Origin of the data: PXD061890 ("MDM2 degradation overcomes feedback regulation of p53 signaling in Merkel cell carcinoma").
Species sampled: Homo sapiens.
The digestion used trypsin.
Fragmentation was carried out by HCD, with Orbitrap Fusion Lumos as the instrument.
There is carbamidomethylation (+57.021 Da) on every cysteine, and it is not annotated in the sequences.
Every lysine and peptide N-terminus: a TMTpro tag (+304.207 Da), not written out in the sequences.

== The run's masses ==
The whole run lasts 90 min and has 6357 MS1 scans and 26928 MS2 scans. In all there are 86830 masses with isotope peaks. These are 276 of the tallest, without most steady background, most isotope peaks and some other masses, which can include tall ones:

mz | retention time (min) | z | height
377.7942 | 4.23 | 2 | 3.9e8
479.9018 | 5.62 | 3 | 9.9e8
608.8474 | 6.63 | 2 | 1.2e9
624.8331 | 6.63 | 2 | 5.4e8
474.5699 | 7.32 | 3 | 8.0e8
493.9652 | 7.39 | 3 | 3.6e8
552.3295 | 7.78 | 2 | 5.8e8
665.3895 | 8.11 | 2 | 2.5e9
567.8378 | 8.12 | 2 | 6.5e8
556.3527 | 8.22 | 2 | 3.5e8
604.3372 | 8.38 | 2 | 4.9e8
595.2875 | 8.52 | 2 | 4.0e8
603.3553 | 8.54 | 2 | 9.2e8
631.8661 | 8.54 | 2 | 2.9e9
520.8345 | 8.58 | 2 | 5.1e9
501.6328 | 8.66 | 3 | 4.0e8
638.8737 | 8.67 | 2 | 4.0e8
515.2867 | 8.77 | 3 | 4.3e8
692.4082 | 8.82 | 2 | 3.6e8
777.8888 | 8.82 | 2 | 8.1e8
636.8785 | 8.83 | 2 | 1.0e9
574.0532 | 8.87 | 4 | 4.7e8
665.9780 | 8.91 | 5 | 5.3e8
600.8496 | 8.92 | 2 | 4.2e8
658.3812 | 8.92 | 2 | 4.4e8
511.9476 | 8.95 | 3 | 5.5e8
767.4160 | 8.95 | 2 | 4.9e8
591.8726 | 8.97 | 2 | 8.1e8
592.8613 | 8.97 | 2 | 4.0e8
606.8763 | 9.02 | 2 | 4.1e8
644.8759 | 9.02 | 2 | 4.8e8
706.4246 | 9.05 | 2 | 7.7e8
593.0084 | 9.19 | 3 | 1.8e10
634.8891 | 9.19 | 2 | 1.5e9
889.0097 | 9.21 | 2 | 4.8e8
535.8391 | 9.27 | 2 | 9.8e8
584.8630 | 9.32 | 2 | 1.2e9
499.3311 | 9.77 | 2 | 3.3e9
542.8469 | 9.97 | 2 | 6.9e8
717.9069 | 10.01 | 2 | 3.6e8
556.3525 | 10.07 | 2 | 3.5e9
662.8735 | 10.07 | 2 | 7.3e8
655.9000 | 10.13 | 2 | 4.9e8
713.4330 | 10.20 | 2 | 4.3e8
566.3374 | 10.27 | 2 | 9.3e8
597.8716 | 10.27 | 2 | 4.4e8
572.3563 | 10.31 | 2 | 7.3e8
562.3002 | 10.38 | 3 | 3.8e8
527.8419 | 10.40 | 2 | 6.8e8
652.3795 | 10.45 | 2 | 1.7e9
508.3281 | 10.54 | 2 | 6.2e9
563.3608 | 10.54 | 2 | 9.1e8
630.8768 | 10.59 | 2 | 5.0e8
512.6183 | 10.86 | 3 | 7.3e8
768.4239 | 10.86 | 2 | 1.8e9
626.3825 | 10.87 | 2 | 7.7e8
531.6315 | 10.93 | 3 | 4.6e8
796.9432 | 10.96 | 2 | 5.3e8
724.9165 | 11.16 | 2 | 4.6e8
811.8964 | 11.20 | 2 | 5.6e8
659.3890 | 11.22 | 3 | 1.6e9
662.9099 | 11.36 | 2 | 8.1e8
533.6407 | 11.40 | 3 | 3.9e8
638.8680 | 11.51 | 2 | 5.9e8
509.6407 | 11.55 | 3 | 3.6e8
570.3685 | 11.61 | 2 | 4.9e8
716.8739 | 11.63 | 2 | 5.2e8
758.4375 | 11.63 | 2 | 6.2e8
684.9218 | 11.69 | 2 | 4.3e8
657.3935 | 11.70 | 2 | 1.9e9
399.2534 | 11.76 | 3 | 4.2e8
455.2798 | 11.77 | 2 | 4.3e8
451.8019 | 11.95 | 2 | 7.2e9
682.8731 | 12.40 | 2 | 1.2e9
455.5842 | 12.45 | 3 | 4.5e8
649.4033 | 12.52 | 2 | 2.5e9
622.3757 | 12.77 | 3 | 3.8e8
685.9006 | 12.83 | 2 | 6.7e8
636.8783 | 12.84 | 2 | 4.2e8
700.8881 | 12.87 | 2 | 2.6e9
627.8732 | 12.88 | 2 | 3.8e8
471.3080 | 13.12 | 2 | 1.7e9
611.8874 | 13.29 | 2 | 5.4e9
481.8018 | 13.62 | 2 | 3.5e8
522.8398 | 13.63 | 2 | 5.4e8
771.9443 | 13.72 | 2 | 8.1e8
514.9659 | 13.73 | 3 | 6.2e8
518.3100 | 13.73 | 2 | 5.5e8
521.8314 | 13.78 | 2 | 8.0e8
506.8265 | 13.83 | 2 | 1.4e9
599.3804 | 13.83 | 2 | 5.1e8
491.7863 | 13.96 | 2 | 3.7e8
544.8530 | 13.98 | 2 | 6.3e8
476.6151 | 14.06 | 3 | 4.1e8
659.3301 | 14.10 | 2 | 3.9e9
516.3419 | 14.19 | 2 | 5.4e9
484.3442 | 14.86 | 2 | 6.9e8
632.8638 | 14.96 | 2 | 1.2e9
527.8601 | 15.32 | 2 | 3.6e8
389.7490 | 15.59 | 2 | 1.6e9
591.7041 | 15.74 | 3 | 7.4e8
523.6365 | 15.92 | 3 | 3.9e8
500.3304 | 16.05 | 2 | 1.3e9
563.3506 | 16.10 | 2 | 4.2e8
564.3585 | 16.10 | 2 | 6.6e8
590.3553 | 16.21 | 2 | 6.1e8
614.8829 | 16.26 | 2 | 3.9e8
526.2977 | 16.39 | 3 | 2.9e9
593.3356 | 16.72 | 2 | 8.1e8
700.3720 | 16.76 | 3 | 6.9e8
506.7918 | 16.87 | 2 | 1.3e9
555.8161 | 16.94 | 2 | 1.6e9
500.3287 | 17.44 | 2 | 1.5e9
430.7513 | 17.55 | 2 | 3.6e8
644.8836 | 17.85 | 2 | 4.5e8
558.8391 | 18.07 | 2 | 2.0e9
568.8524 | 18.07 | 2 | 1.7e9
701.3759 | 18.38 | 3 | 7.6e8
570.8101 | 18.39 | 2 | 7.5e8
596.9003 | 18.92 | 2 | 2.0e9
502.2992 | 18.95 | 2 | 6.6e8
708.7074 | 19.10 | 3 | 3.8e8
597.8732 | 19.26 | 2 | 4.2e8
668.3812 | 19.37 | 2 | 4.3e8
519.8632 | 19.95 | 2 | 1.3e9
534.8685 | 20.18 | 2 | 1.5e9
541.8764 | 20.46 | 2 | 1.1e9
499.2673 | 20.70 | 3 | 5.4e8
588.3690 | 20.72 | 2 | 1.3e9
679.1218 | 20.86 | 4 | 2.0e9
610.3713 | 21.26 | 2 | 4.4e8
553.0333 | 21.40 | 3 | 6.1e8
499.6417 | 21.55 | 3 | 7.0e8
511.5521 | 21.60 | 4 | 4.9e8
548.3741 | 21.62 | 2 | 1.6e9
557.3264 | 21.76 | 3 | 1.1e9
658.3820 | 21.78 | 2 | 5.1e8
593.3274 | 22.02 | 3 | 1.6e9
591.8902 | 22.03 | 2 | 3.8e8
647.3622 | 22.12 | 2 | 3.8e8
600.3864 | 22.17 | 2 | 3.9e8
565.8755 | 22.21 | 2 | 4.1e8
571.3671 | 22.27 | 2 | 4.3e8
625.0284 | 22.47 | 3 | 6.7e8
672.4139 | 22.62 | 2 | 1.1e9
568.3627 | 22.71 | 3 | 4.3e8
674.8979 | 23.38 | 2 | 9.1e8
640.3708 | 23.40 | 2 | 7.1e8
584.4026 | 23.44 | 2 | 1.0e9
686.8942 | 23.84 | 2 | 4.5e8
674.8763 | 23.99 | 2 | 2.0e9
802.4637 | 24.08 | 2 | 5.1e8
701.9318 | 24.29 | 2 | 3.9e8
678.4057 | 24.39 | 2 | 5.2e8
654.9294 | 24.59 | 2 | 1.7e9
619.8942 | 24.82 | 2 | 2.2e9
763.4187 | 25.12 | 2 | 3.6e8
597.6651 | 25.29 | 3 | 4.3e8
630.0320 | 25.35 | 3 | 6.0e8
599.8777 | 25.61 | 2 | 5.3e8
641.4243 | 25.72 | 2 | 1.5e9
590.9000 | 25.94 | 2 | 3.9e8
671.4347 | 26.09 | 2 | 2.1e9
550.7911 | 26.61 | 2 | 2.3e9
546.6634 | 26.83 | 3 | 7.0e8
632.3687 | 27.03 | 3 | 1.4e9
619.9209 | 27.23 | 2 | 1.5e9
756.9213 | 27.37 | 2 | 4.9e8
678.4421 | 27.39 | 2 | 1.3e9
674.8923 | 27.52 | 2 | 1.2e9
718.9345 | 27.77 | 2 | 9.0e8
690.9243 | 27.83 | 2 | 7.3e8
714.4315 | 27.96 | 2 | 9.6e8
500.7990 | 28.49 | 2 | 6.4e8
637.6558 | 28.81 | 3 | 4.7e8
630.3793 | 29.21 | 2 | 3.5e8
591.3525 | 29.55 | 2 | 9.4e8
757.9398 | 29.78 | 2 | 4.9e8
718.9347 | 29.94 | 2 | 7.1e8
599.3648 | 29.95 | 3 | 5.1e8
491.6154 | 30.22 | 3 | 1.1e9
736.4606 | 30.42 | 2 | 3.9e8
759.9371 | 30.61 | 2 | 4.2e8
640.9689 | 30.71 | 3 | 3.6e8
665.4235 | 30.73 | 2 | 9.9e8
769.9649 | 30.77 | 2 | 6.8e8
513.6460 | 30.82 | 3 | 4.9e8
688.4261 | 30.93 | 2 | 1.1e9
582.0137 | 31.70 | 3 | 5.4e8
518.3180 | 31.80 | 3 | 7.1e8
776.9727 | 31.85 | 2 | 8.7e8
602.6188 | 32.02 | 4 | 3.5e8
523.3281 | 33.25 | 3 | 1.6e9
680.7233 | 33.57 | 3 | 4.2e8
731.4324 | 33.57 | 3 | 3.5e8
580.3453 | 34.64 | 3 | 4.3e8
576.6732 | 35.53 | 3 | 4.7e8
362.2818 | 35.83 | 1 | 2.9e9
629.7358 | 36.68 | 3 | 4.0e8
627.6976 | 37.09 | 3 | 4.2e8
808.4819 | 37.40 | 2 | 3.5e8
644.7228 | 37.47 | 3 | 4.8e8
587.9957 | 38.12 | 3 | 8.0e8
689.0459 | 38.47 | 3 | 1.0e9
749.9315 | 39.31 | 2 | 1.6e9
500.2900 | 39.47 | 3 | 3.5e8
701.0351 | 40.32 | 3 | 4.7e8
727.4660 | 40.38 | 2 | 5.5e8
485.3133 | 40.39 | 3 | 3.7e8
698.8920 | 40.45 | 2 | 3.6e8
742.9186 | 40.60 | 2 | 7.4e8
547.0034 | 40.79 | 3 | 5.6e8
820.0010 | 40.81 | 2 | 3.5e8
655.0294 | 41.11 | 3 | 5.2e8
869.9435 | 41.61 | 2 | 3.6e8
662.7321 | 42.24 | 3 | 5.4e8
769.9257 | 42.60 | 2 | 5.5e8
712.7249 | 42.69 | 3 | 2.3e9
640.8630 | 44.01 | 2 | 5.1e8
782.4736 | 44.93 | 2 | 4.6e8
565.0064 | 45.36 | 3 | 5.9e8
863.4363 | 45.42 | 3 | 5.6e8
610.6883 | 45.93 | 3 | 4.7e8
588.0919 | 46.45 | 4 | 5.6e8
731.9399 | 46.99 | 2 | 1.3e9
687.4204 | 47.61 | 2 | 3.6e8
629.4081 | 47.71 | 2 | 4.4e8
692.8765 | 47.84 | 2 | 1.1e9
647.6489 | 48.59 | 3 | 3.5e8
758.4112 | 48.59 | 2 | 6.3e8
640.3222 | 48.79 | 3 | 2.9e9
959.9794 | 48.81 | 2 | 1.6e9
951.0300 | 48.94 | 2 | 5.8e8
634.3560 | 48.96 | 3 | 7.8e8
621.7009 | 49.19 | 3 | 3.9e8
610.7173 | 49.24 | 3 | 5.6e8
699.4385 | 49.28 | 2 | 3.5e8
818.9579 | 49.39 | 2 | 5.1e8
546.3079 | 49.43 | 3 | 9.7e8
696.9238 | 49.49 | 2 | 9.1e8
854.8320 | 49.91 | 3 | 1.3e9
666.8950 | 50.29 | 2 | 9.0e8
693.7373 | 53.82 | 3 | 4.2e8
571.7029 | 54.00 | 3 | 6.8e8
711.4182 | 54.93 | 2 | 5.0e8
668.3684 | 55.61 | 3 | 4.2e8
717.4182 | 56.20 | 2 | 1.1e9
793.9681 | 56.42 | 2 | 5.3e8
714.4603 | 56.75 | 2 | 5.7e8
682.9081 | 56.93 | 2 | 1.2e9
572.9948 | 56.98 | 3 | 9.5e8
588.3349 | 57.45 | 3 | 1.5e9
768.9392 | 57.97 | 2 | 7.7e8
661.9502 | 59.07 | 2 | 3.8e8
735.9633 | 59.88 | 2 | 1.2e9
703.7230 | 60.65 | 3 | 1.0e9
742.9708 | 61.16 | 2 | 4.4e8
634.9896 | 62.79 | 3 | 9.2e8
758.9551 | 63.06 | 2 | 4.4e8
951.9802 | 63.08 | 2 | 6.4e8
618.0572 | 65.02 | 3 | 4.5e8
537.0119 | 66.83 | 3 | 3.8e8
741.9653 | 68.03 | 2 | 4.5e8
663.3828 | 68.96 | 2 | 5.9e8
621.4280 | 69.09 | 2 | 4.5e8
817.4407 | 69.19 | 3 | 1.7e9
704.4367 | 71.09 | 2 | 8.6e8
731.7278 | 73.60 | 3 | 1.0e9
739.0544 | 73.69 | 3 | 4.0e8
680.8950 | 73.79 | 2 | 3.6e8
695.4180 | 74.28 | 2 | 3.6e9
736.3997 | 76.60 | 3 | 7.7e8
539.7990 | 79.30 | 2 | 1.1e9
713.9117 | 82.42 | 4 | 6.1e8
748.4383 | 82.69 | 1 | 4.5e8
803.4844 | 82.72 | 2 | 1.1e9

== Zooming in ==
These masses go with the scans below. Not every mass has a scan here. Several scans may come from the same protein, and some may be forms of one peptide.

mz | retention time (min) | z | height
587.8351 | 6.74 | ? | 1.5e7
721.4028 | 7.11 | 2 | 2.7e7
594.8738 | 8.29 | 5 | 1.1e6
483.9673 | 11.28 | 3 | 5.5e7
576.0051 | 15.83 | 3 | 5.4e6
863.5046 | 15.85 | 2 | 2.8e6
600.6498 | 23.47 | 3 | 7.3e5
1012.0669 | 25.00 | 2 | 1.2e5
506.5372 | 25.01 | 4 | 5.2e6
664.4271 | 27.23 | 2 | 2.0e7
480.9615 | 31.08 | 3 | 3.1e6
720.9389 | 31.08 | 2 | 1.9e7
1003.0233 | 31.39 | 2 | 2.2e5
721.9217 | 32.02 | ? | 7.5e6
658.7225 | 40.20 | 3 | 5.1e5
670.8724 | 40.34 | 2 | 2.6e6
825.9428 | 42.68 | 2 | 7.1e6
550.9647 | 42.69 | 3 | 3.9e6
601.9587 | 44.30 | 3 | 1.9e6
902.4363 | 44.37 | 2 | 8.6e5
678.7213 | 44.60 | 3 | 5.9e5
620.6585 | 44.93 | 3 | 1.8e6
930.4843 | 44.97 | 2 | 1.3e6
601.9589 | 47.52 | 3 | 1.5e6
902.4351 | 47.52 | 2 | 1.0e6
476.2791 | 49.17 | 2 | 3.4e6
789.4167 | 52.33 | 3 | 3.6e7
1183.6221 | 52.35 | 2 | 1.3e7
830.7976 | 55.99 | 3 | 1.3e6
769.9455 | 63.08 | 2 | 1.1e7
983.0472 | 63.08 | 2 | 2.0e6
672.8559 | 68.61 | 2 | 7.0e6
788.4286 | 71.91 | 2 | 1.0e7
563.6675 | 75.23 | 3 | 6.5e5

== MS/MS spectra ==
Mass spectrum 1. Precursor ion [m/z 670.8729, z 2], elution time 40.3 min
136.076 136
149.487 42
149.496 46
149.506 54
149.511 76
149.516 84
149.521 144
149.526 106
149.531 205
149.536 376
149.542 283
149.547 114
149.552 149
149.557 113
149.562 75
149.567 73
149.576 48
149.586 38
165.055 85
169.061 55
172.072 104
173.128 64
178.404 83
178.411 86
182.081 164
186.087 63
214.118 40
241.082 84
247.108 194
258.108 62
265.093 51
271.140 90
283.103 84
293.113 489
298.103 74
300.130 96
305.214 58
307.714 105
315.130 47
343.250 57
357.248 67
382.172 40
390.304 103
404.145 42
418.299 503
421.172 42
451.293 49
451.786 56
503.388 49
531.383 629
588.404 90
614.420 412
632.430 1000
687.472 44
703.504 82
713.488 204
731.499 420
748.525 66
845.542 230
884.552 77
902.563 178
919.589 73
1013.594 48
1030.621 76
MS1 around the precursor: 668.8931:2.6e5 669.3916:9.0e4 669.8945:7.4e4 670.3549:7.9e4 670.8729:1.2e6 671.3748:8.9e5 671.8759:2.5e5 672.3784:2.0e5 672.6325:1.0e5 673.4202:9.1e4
Fragment assignments: -
Matches: no reliable match

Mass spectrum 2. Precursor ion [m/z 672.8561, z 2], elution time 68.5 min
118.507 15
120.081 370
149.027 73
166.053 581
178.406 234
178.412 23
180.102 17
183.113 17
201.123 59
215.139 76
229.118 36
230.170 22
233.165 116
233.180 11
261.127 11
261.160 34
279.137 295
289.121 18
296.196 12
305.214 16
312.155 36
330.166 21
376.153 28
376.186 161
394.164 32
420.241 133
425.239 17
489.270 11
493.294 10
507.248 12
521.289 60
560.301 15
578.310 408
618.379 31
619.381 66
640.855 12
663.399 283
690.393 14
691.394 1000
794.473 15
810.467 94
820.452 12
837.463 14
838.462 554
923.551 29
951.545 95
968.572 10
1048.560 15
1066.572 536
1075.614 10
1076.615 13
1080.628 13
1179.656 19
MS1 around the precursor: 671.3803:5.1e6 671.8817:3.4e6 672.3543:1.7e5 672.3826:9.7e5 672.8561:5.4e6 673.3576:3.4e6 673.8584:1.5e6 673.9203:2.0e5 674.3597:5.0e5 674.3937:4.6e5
Fragment assignments:
- y1, 166.05
- y2, 279.14
- y3, 394.16
- y4, 507.25
- b1, 420.24
- b2, 521.29
- b3, 578.31
- b4, 691.39
- b5, 838.46
- b6, 951.55
- b7, 1066.57
- b8, 1179.66
- y2-CH4SO, 215.14
- y2-H2O, 261.13
- y3-CH4SO, 330.17
- y3-H2O, 376.15
- b3-H2O, 560.30
- b5-H2O, 820.45
- b7-H2O, 1048.56
- a2, 493.29
- a4, 663.40
- a5, 810.47
- a6, 923.55
- parent-CH4SO++, 640.86
- internal LD-CO, 201.12
- internal LD, 229.12
- internal IF-CO, 233.17
- internal IF, 261.16
- internal FLD, 376.19
- internal IFLD, 489.27
- imm. F, 120.08
- intact tag, 305.21
Matches:
1) DTGIFLDLM[Oxidation] (99%)

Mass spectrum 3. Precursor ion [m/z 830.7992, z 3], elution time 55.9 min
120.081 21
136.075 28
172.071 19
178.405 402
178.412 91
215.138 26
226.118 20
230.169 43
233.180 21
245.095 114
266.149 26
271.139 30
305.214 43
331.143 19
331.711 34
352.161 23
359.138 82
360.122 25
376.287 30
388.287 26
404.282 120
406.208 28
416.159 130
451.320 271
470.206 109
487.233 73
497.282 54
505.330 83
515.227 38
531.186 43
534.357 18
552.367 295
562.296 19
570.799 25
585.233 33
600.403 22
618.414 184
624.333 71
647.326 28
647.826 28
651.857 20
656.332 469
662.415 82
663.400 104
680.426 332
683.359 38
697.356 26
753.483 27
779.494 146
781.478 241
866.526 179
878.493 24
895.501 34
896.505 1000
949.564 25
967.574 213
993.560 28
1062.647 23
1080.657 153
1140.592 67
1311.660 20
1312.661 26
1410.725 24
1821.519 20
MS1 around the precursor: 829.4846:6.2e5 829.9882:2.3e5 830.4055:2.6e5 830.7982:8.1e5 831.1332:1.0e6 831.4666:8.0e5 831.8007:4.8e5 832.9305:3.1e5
Fragment assignments:
- y1, 451.32
- y2, 552.37
- y3, 680.43
- y4, 779.49
- y5, 866.53
- y6, 967.57
- y7, 1080.66
- b1, 404.28
- b2, 505.33
- b3, 618.41
- b4, 781.48
- b5, 896.51
- b6, 993.56
- b7, 1140.59
- b9, 1311.66
- b10, 1410.73
- y2-H2O, 534.36
- y3-H2O, 662.42
- y3-NH3, 663.40
- y3-H2O++, 331.71
- y6-H2O, 949.56
- y7-H2O, 1062.65
- b3-H2O, 600.40
- b5-H2O, 878.49
- a1, 376.29
- a4, 753.48
- internal NG, 172.07
- internal TL, 215.14
- internal PM[Oxidation], 245.10
- internal NGV, 271.14
- internal PM[Oxidation]N, 359.14
- internal DPM[Oxidation], 360.12
- internal PM[Oxidation]NG, 416.16
- internal PM[Oxidation]NGV, 515.23
- imm. Y, 136.08
- intact tag, 305.21
- b9 M+1, 1312.66
Matches:
1) VTLYDPM[Oxidation]NGVLTSVQTK (99%)

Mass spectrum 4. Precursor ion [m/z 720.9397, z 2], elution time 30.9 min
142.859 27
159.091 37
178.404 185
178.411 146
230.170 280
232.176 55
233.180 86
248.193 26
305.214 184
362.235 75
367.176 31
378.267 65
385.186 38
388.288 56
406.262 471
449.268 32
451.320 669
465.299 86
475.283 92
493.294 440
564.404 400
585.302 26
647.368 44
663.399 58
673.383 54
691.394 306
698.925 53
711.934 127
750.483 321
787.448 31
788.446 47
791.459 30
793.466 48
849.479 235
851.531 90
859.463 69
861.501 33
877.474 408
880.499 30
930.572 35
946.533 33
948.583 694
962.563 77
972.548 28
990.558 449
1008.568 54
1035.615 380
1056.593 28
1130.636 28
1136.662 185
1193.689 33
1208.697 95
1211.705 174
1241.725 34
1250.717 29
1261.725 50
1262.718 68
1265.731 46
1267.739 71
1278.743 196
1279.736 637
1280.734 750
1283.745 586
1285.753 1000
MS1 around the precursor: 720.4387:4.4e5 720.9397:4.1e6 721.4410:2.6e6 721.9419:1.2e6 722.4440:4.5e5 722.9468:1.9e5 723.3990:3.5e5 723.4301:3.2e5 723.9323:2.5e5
Fragment assignments:
- y1, 451.32
- y2, 564.40
- y3, 750.48
- y4, 851.53
- y5, 948.58
- y6, 1035.62
- b1, 406.26
- b2, 493.29
- b4, 691.39
- b5, 877.47
- b6, 990.56
- y5-H2O, 930.57
- b2-H2O, 475.28
- b4-H2O, 673.38
- b5-H2O, 859.46
- b6-H2O, 972.55
- a1, 378.27
- a2, 465.30
- a4, 663.40
- a5, 849.48
- a6, 962.56
- parent-H2O++, 711.93
- internal PTW-H2O, 367.18
- internal PTW, 385.19
- imm. W, 159.09
- intact tag, 305.21
Matches:
1) TSPTWLK (99%)

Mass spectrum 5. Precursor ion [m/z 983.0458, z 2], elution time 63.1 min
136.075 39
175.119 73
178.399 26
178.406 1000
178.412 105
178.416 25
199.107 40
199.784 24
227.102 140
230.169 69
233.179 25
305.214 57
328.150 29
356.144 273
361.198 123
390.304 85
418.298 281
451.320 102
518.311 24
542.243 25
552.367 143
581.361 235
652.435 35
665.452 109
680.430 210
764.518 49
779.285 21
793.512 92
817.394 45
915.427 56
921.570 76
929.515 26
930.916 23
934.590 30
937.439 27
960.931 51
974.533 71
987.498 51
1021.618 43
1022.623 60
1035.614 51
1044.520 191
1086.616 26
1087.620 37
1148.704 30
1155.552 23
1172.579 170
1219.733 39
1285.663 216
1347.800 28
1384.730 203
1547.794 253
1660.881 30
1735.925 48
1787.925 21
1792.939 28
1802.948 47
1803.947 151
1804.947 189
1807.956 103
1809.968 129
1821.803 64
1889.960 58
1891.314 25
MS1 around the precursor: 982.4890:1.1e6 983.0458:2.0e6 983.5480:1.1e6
Fragment assignments:
- y1, 175.12
- y2, 361.20
- y6, 817.39
- y8, 987.50
- y9, 1044.52
- y10, 1172.58
- y11, 1285.66
- y12, 1384.73
- y13, 1547.79
- b1, 418.30
- b2, 581.36
- b3, 680.43
- b4, 793.51
- b5, 921.57
- b7, 1035.61
- b8, 1148.70
- b9, 1219.73
- b10, 1347.80
- y10-NH3, 1155.55
- a1, 390.30
- a3, 652.44
- parent-NH3++, 974.53
- imm. Y, 136.08
- intact tag, 305.21
Matches:
1) LYVLQGGLAQQEWR (99%)

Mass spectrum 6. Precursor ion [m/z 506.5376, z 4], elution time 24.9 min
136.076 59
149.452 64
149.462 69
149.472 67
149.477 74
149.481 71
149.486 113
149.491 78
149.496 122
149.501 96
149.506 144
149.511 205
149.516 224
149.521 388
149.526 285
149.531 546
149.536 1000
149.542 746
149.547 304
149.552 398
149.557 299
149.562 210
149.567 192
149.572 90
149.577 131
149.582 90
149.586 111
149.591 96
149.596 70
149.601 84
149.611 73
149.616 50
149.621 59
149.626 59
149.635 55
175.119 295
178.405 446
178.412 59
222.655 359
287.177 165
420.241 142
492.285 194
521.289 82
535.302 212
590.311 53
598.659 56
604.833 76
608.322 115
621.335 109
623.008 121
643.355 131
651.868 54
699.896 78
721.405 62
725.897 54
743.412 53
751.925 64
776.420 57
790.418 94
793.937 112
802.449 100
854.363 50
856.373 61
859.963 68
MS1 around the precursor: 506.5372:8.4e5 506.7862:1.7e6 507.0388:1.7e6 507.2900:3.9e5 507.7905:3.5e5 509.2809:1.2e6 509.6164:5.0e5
Fragment assignments:
- y1, 175.12
- y3++, 222.66
- y4++, 287.18
- y8++, 492.29
- y10++, 651.87
- y12++, 751.93
- y13++, 802.45
- y13+++, 535.30
- b1, 420.24
- b2, 521.29
- b3, 608.32
- b4, 721.41
- b8++, 604.83
- b10++, 725.90
- b11++, 790.42
- y10-NH3++, 643.36
- y11-NH3++, 699.90
- y12-NH3++, 743.41
- y13-NH3++, 793.94
- b3-H2O, 590.31
- imm. Y, 136.08
Matches:
1) DTSLYRPALEELRR (99%)

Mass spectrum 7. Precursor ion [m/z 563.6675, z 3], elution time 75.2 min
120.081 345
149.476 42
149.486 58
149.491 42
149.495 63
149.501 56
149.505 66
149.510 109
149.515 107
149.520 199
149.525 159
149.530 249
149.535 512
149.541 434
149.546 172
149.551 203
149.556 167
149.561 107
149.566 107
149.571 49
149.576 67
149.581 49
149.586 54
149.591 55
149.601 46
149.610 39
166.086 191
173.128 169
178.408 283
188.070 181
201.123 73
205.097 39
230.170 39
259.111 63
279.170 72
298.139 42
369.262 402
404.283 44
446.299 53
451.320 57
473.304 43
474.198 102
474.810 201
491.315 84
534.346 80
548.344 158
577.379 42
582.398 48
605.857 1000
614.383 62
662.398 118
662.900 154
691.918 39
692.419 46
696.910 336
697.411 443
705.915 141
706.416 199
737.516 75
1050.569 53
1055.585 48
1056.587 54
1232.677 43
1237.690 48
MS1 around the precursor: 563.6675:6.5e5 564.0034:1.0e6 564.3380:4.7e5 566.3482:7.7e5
Fragment assignments:
- y1, 166.09
- y2, 279.17
- b1, 737.52
- b1++, 369.26
- b3++, 446.30
- b4++, 474.81
- b5++, 548.34
- b6++, 605.86
- b7++, 662.40
- b8++, 705.92
- b8-H2O++, 696.91
- internal PGGFD, 474.20
- imm. F, 120.08
- b7++ M+1, 662.90
- b8-H2O++ M+1, 697.41
- b8++ M+1, 706.42
Matches:
1) KPGGFDISLF (99%)

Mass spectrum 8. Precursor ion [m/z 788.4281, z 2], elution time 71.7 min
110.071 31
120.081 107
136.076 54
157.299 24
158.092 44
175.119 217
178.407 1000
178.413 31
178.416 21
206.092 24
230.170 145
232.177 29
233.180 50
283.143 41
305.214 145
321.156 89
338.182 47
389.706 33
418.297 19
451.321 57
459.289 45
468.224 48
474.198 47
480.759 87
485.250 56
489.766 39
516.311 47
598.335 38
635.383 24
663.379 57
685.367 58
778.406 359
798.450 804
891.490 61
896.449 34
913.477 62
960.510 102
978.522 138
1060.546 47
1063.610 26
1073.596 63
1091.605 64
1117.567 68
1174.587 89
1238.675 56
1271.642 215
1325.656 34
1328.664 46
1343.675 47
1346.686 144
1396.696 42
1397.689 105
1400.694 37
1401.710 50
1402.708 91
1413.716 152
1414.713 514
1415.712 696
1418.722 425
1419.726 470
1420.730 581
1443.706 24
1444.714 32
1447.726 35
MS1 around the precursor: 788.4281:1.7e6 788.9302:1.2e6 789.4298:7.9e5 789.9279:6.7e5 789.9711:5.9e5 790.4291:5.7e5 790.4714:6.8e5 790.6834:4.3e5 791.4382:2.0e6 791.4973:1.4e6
Fragment assignments:
- y1, 175.12
- y2, 338.18
- y3, 485.25
- y4, 598.34
- y5, 685.37
- y6, 798.45
- y7, 913.48
- y8, 1060.55
- y9, 1117.57
- y10, 1174.59
- b2, 459.29
- b3, 516.31
- b4, 663.38
- b5, 778.41
- b6, 891.49
- b7, 978.52
- b8, 1091.61
- b9, 1238.68
- y1-NH3, 158.09
- y2-NH3, 321.16
- y3-NH3, 468.22
- y7-NH3, 896.45
- b7-H2O, 960.51
- b8-H2O, 1073.60
- a4, 635.38
- a8, 1063.61
- imm. F, 120.08
- imm. Y, 136.08
- intact tag, 305.21
Matches:
1) PGGFDISLFYR (99%)

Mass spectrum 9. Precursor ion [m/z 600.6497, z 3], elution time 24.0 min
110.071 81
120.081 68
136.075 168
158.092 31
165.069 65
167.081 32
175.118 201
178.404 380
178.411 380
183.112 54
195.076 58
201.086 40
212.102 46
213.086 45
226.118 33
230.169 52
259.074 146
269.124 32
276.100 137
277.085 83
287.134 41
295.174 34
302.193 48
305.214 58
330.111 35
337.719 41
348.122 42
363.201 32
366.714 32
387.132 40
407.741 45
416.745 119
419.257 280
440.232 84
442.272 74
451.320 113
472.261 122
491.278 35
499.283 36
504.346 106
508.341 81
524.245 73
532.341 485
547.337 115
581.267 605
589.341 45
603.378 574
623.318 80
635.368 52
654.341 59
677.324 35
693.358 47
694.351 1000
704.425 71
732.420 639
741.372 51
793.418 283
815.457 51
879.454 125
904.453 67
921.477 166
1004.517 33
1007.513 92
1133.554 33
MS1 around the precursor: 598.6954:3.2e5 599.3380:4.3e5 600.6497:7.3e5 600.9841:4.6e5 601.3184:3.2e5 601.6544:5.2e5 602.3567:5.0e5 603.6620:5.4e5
Fragment assignments:
- y1, 175.12
- y4, 524.25
- y5, 581.27
- y6, 694.35
- y7, 793.42
- y8, 921.48
- b1, 419.26
- b2, 532.34
- b3, 603.38
- b4, 732.42
- b5, 879.45
- b6, 1007.51
- y1-NH3, 158.09
- y2-NH3, 287.13
- y6-NH3, 677.32
- y8-NH3, 904.45
- y9-CH4SO, 1004.52
- y10-CH4SO, 1133.55
- b5-CH4SO, 815.46
- a2, 504.35
- a4, 704.43
- internal AE, 201.09
- internal EM[Oxidation]-H2O, 259.07
- internal M[Oxidation]Q, 276.10
- internal EM[Oxidation], 277.09
- internal AEM[Oxidation]-H2O, 330.11
- internal AEM[Oxidation], 348.12
- imm. Y, 136.08
- intact tag, 305.21
Matches:
1) NIAEM[Oxidation]QVLGGYER (99%)

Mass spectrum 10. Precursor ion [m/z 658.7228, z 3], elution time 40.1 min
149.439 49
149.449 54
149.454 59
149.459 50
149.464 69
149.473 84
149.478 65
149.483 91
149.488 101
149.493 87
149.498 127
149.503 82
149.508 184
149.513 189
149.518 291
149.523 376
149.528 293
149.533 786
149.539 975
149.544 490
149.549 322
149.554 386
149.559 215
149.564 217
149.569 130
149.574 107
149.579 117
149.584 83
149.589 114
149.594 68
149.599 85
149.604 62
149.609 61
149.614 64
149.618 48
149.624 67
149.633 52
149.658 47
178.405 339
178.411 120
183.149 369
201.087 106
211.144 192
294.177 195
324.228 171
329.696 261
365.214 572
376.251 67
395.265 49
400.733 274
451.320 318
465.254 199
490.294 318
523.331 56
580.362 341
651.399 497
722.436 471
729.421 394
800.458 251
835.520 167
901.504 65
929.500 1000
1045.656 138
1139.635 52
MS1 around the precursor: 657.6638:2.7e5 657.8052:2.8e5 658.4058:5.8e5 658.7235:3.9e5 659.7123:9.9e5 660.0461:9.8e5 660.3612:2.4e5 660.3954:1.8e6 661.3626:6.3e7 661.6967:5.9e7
Fragment assignments:
- y1, 451.32
- y2, 580.36
- y3, 651.40
- y4, 722.44
- y5, 835.52
- y7, 1045.66
- y7++, 523.33
- b1, 376.25
- b3, 490.29
- b6, 729.42
- b7, 800.46
- b8, 929.50
- b10, 1139.64
- a8, 901.50
- internal PLL, 324.23
- internal PLLA, 395.27
Matches:
1) AGGPAAAEPLLAAEK (99%)

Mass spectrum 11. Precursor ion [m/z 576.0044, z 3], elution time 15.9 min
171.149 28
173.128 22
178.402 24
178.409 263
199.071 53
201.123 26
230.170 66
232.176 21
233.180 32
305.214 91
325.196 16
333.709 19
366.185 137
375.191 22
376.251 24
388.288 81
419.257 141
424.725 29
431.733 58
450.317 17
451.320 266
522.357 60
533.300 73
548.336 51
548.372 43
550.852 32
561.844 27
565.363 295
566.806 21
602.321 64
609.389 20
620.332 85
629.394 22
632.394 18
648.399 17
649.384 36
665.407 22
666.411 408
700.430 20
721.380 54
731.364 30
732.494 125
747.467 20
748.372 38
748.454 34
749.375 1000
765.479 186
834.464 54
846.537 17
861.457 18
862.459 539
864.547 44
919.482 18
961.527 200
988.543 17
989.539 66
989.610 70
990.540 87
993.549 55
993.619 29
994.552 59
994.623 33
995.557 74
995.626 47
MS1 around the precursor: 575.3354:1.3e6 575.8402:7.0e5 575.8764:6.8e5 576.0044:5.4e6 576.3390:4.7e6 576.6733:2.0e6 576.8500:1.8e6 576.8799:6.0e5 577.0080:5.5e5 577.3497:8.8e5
Fragment assignments:
- y1, 451.32
- y2, 565.36
- y3, 666.41
- y3++, 333.71
- y4, 765.48
- y5, 864.55
- b1, 419.26
- b3, 533.30
- b4, 620.33
- b5, 749.38
- b6, 862.46
- b7, 961.53
- y2-NH3, 548.34
- y3-H2O, 648.40
- y3-NH3, 649.38
- y3-NH3++, 325.20
- y4-H2O, 747.47
- y4-NH3, 748.45
- y5-H2O, 846.54
- b4-H2O, 602.32
- b5-H2O, 731.36
- a5, 721.38
- a6, 834.46
- internal VT-CO, 173.13
- internal VT, 201.12
- intact tag, 305.21
Matches:
1) NGGSEIVVTNK (99%)

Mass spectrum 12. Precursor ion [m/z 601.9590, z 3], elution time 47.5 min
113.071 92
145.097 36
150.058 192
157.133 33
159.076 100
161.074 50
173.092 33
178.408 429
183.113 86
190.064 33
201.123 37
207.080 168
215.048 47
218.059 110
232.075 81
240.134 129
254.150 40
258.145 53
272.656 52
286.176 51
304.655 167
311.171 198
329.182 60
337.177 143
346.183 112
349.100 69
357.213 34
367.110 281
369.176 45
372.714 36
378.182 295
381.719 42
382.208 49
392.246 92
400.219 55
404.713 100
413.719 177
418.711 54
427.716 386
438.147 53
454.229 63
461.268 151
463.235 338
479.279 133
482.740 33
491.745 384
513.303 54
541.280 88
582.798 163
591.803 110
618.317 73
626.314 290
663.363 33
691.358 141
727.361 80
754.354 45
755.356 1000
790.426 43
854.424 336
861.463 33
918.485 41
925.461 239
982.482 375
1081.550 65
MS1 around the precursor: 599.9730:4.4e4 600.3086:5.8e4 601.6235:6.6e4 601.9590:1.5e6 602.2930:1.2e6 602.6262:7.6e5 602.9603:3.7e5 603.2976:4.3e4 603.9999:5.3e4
Fragment assignments:
- y1, 150.06
- y2, 207.08
- y3, 367.11
- y4, 438.15
- b1, 392.25
- b2, 479.28
- b3, 626.31
- b4, 755.36
- b5, 854.42
- b6, 925.46
- b7, 982.48
- b8, 1081.55
- y3-H2O, 349.10
- b2-H2O, 461.27
- b4-CH4SO, 691.36
- b5-CH4SO, 790.43
- b6-CH4SO, 861.46
- b7-CH4SO, 918.49
- a4, 727.36
- internal GVT-H2O, 240.13
- internal GVT, 258.15
- internal TAL, 286.18
- internal AGVT, 329.18
- internal TALA, 357.21
Matches:
1) SSM[Oxidation]EVAGVTALACGM (99%)

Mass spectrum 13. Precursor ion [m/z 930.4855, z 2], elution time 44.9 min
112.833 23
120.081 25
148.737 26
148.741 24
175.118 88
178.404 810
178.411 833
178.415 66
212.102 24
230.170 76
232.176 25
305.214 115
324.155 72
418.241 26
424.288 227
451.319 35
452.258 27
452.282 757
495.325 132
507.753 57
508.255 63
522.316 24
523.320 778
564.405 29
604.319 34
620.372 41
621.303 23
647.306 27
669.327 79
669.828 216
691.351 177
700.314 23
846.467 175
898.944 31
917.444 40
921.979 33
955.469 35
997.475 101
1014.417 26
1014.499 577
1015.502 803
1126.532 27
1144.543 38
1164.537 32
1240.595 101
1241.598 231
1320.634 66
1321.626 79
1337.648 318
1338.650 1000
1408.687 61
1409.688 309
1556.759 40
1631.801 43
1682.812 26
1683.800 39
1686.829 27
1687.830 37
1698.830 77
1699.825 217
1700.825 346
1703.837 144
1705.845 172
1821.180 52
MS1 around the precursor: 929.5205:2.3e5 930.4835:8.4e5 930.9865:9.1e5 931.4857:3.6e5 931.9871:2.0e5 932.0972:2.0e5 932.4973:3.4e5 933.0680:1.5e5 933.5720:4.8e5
Fragment assignments:
- y1, 175.12
- y4, 418.24
- y5, 604.32
- y6, 691.35
- y8, 917.44
- y9, 1014.50
- y9++, 507.75
- y11, 1240.60
- y12, 1337.65
- y12++, 669.33
- y13, 1408.69
- b1, 452.28
- b2, 523.32
- b3, 620.37
- b5, 846.47
- y9-NH3, 997.48
- a1, 424.29
- a2, 495.33
- internal PPE, 324.16
- internal PPEPPE, 647.31
- imm. F, 120.08
- intact tag, 305.21
- y9++ M+1, 508.26
Matches:
1) FAPPEPPESWSGVR (99%)

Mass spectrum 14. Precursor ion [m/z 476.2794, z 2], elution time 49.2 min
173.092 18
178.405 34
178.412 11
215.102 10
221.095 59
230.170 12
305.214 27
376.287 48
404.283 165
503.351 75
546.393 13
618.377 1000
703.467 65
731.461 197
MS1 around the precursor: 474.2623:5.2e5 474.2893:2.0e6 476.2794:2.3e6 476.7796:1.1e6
Fragment assignments: -
Matches: none found

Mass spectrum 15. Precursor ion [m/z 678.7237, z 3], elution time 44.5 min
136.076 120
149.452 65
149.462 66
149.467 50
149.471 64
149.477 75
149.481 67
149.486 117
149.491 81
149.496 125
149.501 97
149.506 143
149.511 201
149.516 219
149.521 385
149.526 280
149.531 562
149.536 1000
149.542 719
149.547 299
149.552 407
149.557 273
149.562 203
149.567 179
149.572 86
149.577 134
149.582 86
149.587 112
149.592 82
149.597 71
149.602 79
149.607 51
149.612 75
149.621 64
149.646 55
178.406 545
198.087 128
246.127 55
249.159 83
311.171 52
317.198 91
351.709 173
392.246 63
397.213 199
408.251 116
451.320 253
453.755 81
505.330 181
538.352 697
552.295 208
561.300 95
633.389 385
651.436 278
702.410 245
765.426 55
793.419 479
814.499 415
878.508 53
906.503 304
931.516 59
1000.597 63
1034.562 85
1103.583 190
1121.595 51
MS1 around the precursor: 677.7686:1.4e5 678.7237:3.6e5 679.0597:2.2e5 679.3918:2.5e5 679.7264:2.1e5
Fragment assignments:
- y1, 451.32
- y2, 538.35
- y3, 651.44
- y4, 814.50
- y6, 1000.60
- y10++, 765.43
- b1, 392.25
- b2, 505.33
- b3, 633.39
- b4, 793.42
- b5, 906.50
- b6, 1034.56
- b7, 1121.60
- b7-H2O, 1103.58
- a5, 878.51
- imm. Y, 136.08
Matches:
1) SIQCIQSVYISK (99%)

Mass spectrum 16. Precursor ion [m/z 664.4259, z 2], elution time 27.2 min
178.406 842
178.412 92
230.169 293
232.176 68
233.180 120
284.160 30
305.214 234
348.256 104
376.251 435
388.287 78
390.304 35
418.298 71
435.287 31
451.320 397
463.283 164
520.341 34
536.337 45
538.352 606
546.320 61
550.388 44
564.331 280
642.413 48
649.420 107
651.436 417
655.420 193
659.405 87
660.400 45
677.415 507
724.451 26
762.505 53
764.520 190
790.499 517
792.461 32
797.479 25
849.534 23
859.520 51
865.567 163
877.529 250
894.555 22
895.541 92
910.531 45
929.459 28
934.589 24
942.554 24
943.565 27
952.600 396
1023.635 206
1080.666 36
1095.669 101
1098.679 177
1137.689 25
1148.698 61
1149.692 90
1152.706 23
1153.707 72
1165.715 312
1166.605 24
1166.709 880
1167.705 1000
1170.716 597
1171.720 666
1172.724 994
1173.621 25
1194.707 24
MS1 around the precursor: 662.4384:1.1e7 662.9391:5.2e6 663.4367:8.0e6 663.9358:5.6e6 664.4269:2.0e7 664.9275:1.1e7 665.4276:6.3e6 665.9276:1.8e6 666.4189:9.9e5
Fragment assignments:
- y1, 451.32
- y2, 538.35
- y3, 651.44
- y4, 764.52
- y5, 865.57
- y6, 952.60
- b1, 376.25
- b2, 463.28
- b3, 564.33
- b4, 677.42
- b5, 790.50
- b6, 877.53
- y2-H2O, 520.34
- y6-H2O, 934.59
- b3-H2O, 546.32
- b4-H2O, 659.41
- b6-H2O, 859.52
- a1, 348.26
- a2, 435.29
- a3, 536.34
- a4, 649.42
- a5, 762.51
- a6, 849.53
- parent-H2O++, 655.42
- intact tag, 305.21
Matches:
1) ASTLLSK (99%)

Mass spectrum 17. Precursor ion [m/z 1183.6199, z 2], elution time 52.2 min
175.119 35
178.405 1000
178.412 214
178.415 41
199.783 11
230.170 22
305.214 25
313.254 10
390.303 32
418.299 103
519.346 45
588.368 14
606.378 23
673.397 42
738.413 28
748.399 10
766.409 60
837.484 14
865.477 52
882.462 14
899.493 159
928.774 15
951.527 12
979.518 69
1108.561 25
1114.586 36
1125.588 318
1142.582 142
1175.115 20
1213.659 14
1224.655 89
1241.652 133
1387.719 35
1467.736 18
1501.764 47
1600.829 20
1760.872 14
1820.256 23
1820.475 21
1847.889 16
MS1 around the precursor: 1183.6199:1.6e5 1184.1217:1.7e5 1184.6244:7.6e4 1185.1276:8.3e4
Fragment assignments:
- y1, 175.12
- y6, 673.40
- y8, 899.49
- y10, 1125.59
- y11, 1224.66
- y12, 1387.72
- y13, 1501.76
- y14, 1600.83
- y15, 1760.87
- y16, 1847.89
- b1, 418.30
- b2, 519.35
- b3, 606.38
- b4, 766.41
- b5, 865.48
- b6, 979.52
- b7, 1142.58
- b8, 1241.65
- b10, 1467.74
- y8-NH3, 882.46
- y10-NH3, 1108.56
- b3-H2O, 588.37
- b4-H2O, 748.40
- a1, 390.30
- a4, 738.41
- a5, 837.48
- a6, 951.53
- a7, 1114.59
- a8, 1213.66
- parent-NH3++, 1175.12
- intact tag, 305.21
Matches:
1) LTSCVNYVPEPENSALLR (99%)

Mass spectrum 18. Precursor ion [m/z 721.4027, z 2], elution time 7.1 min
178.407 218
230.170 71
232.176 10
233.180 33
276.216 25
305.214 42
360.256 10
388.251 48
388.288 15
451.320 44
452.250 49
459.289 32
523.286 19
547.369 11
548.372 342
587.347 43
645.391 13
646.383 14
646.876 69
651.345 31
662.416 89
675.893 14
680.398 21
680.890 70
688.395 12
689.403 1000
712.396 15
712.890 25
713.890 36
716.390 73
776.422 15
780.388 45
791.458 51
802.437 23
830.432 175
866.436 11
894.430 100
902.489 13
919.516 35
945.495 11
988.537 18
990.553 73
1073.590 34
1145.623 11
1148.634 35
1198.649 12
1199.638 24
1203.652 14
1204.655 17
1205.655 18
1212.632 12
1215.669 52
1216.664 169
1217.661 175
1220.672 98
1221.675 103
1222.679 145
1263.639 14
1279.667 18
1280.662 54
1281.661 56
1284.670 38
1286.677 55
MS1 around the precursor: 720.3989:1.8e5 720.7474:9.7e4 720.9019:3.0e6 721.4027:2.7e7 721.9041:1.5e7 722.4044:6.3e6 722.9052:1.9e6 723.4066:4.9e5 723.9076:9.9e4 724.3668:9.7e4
Fragment assignments:
- y1, 451.32
- y2, 548.37
- y3, 662.42
- y4, 791.46
- y5, 919.52
- y6, 990.55
- b1, 452.25
- b2, 523.29
- b3, 651.35
- b4, 780.39
- b5, 894.43
- y3-NH3, 645.39
- y5-NH3, 902.49
- b2-CH4SO, 459.29
- b3-CH4SO, 587.35
- b4-CH4SO, 716.39
- b5-CH4SO, 830.43
- a5, 866.44
- parent-CH4SO++, 689.40
- parent-H2O++, 712.40
- parent-NH3++, 712.89
- intact tag, 305.21
Matches:
1) M[Oxidation]AQENPK (99%)

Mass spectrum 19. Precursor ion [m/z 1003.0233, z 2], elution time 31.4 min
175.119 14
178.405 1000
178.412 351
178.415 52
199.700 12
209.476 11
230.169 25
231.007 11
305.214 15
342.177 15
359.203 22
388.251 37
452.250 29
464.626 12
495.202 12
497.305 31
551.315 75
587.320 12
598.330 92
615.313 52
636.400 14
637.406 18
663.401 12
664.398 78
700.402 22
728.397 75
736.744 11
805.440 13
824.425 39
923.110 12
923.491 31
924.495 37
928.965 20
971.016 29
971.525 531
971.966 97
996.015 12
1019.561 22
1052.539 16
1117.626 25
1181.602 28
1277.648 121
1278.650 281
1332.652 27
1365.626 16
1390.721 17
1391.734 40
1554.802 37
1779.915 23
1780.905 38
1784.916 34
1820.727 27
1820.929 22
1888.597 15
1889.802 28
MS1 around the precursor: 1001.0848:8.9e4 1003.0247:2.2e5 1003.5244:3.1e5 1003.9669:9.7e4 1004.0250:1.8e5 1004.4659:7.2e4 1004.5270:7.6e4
Fragment assignments:
- y1, 175.12
- y3, 359.20
- y6, 598.33
- y8, 824.43
- y9, 923.49
- y10, 1052.54
- y13, 1277.65
- y14, 1390.72
- b1, 452.25
- b2, 615.31
- b3, 728.40
- y3-NH3, 342.18
- b2-CH4SO, 551.32
- b3-CH4SO, 664.40
- b8-CH4SO, 1117.63
- a2, 587.32
- a3, 700.40
- intact tag, 305.21
- y9 M+1, 924.50
Matches:
1) M[Oxidation]YLPGAEVPEPAAPSR (99%)

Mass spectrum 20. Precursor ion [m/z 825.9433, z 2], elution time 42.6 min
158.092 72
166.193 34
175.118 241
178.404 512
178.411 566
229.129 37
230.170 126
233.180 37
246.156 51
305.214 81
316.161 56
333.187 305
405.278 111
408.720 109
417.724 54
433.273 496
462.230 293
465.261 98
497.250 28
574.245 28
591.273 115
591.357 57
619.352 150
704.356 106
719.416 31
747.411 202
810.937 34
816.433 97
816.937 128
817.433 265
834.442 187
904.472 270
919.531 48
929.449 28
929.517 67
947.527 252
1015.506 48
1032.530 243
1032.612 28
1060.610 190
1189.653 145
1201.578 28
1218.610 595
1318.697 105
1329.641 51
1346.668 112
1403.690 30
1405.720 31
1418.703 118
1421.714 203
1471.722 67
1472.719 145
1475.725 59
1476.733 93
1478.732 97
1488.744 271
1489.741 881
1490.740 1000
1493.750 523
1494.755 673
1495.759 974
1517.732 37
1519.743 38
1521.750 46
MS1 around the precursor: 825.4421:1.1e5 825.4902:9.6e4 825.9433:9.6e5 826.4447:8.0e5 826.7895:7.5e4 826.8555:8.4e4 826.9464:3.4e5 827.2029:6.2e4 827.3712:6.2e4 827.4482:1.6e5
Fragment assignments:
- y1, 175.12
- y2, 246.16
- y3, 333.19
- y4, 462.23
- y5, 591.27
- y6, 704.36
- y7, 817.43
- y8, 904.47
- y9, 1032.53
- y10, 1218.61
- b1, 433.27
- b2, 619.35
- b3, 747.41
- b4, 834.44
- b5, 947.53
- b6, 1060.61
- b7, 1189.65
- b8, 1318.70
- b9, 1405.72
- y1-NH3, 158.09
- y2-NH3, 229.13
- y3-NH3, 316.16
- y5-NH3, 574.25
- y9-NH3, 1015.51
- y10-NH3, 1201.58
- b4-H2O, 816.43
- b5-H2O, 929.52
- a1, 405.28
- a2, 591.36
- a3, 719.42
- a5, 919.53
- a6, 1032.61
- parent-H2O++, 816.94
- intact tag, 305.21
Matches:
1) QWQSLIEESAR (99%)

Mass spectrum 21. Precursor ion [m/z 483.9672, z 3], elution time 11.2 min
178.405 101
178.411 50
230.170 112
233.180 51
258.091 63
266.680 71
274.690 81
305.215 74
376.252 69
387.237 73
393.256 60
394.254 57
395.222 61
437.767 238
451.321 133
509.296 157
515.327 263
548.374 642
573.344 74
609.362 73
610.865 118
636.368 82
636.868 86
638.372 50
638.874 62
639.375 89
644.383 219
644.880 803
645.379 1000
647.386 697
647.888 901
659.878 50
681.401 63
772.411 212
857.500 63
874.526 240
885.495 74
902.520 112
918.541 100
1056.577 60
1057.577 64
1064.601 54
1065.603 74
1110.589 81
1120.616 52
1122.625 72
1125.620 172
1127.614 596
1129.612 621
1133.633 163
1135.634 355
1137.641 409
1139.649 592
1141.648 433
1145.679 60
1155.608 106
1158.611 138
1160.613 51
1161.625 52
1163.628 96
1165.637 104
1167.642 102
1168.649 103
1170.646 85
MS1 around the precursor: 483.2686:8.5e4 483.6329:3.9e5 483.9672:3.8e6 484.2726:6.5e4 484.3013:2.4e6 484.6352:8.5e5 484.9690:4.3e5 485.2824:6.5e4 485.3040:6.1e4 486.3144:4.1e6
Fragment assignments:
- y1, 451.32
- y2, 548.37
- y2++, 274.69
- y5, 918.54
- b1, 376.25
- b2++, 266.68
- b4++, 395.22
- b5, 902.52
- b2-NH3, 515.33
- b4-NH3, 772.41
- b5-NH3, 885.50
- a5, 874.53
- intact tag, 305.22
Matches:
1) ARPCIPK (65%)

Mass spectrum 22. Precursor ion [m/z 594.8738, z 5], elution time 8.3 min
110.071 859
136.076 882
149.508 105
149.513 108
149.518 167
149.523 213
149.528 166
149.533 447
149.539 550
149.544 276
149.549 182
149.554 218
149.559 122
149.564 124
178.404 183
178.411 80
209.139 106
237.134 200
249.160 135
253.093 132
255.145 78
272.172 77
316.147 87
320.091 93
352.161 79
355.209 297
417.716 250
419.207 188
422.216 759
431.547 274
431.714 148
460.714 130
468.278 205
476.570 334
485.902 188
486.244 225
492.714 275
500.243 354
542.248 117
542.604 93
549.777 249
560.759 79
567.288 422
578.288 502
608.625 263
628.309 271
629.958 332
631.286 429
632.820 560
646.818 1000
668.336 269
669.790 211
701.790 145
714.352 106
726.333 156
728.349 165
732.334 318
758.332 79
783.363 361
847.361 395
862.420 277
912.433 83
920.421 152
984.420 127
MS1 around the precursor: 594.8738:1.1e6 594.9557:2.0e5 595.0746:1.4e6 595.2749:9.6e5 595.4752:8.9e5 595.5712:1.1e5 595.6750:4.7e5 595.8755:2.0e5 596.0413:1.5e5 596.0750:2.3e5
Fragment assignments:
- y2, 272.17
- y3, 419.21
- y5, 631.29
- y5++, 316.15
- y6, 732.33
- y7, 847.36
- y8, 984.42
- y8++, 492.71
- y9++, 542.25
- y12++, 701.79
- y13++, 758.33
- b1, 468.28
- b2, 628.31
- b4, 862.42
- b4++, 431.71
- b5++, 500.24
- b6++, 549.78
- b7++, 578.29
- b8++, 646.82
- b8+++, 431.55
- b9++, 728.35
- b9+++, 485.90
- b11+++, 542.60
- b13+++, 629.96
- y2-NH3, 255.15
- y3-CH4SO, 355.21
- y5-CH4SO, 567.29
- y6-CH4SO, 668.34
- y7-CH4SO, 783.36
- y8-CH4SO, 920.42
- y8-CH4SO++, 460.71
- y12-CH4SO++, 669.79
- y13-CH4SO++, 726.33
- internal HV-CO, 209.14
- internal HV, 237.13
- internal HD, 253.09
- internal GM[Oxidation]D, 320.09
- internal DVH, 352.16
- imm. H, 110.07
- imm. Y, 136.08
Matches:
1) YCPHHVGHYLGM[Oxidation]DVHDTPDM[Oxidation]PR (99%)

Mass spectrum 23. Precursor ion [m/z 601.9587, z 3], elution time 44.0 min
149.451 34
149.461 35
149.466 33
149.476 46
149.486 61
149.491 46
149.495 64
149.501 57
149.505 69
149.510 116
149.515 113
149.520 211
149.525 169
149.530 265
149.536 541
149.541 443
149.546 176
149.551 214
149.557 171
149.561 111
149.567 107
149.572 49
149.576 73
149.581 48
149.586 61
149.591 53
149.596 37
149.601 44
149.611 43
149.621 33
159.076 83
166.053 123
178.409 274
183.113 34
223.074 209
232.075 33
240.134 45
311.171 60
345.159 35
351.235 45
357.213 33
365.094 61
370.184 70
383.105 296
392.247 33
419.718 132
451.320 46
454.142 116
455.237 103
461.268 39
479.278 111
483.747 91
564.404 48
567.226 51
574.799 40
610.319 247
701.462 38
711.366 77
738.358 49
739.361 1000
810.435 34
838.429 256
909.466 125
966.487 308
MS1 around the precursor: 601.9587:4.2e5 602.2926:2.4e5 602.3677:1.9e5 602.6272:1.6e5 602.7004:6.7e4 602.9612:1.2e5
Fragment assignments:
- y1, 166.05
- y2, 223.07
- y3, 383.11
- y4, 454.14
- y5, 567.23
- b1, 392.25
- b2, 479.28
- b3, 610.32
- b4, 739.36
- b5, 838.43
- b6, 909.47
- b7, 966.49
- y2-CH4SO, 159.08
- y3-H2O, 365.09
- b2-H2O, 461.27
- a4, 711.37
- a5, 810.44
- internal LAC, 345.16
- internal TALA, 357.21
Matches:
1) SSMEVAGVTALACGM[Oxidation] (99%)

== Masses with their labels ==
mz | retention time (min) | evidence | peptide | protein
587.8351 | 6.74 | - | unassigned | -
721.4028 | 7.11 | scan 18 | M[Oxidation]AQENPK | SOX2 (or a close relative)
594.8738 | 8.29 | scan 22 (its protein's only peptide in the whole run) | YCPHHVGHYLGM[Oxidation]DVHDTPDM[Oxidation]PR | XPNPEP3 (rests on one peptide)
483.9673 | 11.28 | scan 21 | ARPCIPK (uncertain) | GBA1, if the peptide is right
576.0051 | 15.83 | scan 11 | NGGSEIVVTNK | NEDD4 (or a close relative)
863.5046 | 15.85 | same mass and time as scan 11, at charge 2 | NGGSEIVVTNK | NEDD4 (or a close relative)
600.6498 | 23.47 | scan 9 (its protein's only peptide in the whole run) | NIAEM[Oxidation]QVLGGYER | ROBO1 (rests on one peptide)
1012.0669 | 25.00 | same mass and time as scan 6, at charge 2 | DTSLYRPALEELRR | PSMD2
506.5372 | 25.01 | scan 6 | DTSLYRPALEELRR | PSMD2
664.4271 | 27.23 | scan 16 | ASTLLSK | GBF1
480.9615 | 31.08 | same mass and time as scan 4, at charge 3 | TSPTWLK | GBA1
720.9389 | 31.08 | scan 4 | TSPTWLK | GBA1
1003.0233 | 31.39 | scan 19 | M[Oxidation]YLPGAEVPEPAAPSR | SOX2
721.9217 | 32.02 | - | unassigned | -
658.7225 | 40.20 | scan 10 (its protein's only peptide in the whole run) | AGGPAAAEPLLAAEK | SFT2D3 (rests on one peptide)
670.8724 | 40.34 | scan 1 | unassigned | -
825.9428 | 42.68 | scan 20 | QWQSLIEESAR | PAK4
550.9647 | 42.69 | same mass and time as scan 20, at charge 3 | QWQSLIEESAR | PAK4
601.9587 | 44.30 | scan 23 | SSMEVAGVTALACGM[Oxidation] | PSMD2
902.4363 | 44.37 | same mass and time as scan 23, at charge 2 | SSMEVAGVTALACGM[Oxidation] | PSMD2
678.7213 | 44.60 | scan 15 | SIQCIQSVYISK | XRCC6
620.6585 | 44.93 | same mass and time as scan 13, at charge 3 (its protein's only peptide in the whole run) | FAPPEPPESWSGVR | CES2 (rests on one peptide)
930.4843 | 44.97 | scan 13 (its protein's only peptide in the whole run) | FAPPEPPESWSGVR | CES2 (rests on one peptide)
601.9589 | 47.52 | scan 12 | SSM[Oxidation]EVAGVTALACGM | PSMD2
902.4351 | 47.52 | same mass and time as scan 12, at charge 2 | SSM[Oxidation]EVAGVTALACGM | PSMD2
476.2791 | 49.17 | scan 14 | unassigned | -
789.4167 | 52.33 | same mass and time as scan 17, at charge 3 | LTSCVNYVPEPENSALLR | PSMD2
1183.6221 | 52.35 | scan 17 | LTSCVNYVPEPENSALLR | PSMD2
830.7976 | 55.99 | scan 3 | VTLYDPM[Oxidation]NGVLTSVQTK | NEDD4
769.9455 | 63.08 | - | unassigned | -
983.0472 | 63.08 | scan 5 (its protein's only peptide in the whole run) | LYVLQGGLAQQEWR | PSME4 (rests on one peptide)
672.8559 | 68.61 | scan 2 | DTGIFLDLM[Oxidation] | XRCC6
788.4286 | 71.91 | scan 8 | PGGFDISLFYR | XRCC6
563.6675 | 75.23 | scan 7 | KPGGFDISLF | XRCC6

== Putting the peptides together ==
- Scans 2, 7, 8 and 15: 4 peptides of X-ray repair cross-complementing protein 6 (XRCC6, P12956). These scans cover residues 63-74, 195-203 and 207-218 of its 609 residues.
- Scans 3 and 11: 2 peptides of Isoform 4 of E3 ubiquitin-protein ligase NEDD4 (NEDD4, P46934-4). These scans cover residues 46-62 and 717-727 of its 900 residues. 1 of the peptides could also come from a close relative.
- Scans 6, 12, 17 and 23: 3 peptides of 26S proteasome non-ATPase regulatory subunit 2 (PSMD2, Q13200). These scans cover residues 67-80, 233-250 and 510-524 of its 908 residues.
- Scans 18 and 19: 2 peptides of Transcription factor SOX-2 (SOX2, P48431). These scans cover residues 59-65 and 276-291 of its 317 residues. 1 of the peptides could also come from a close relative.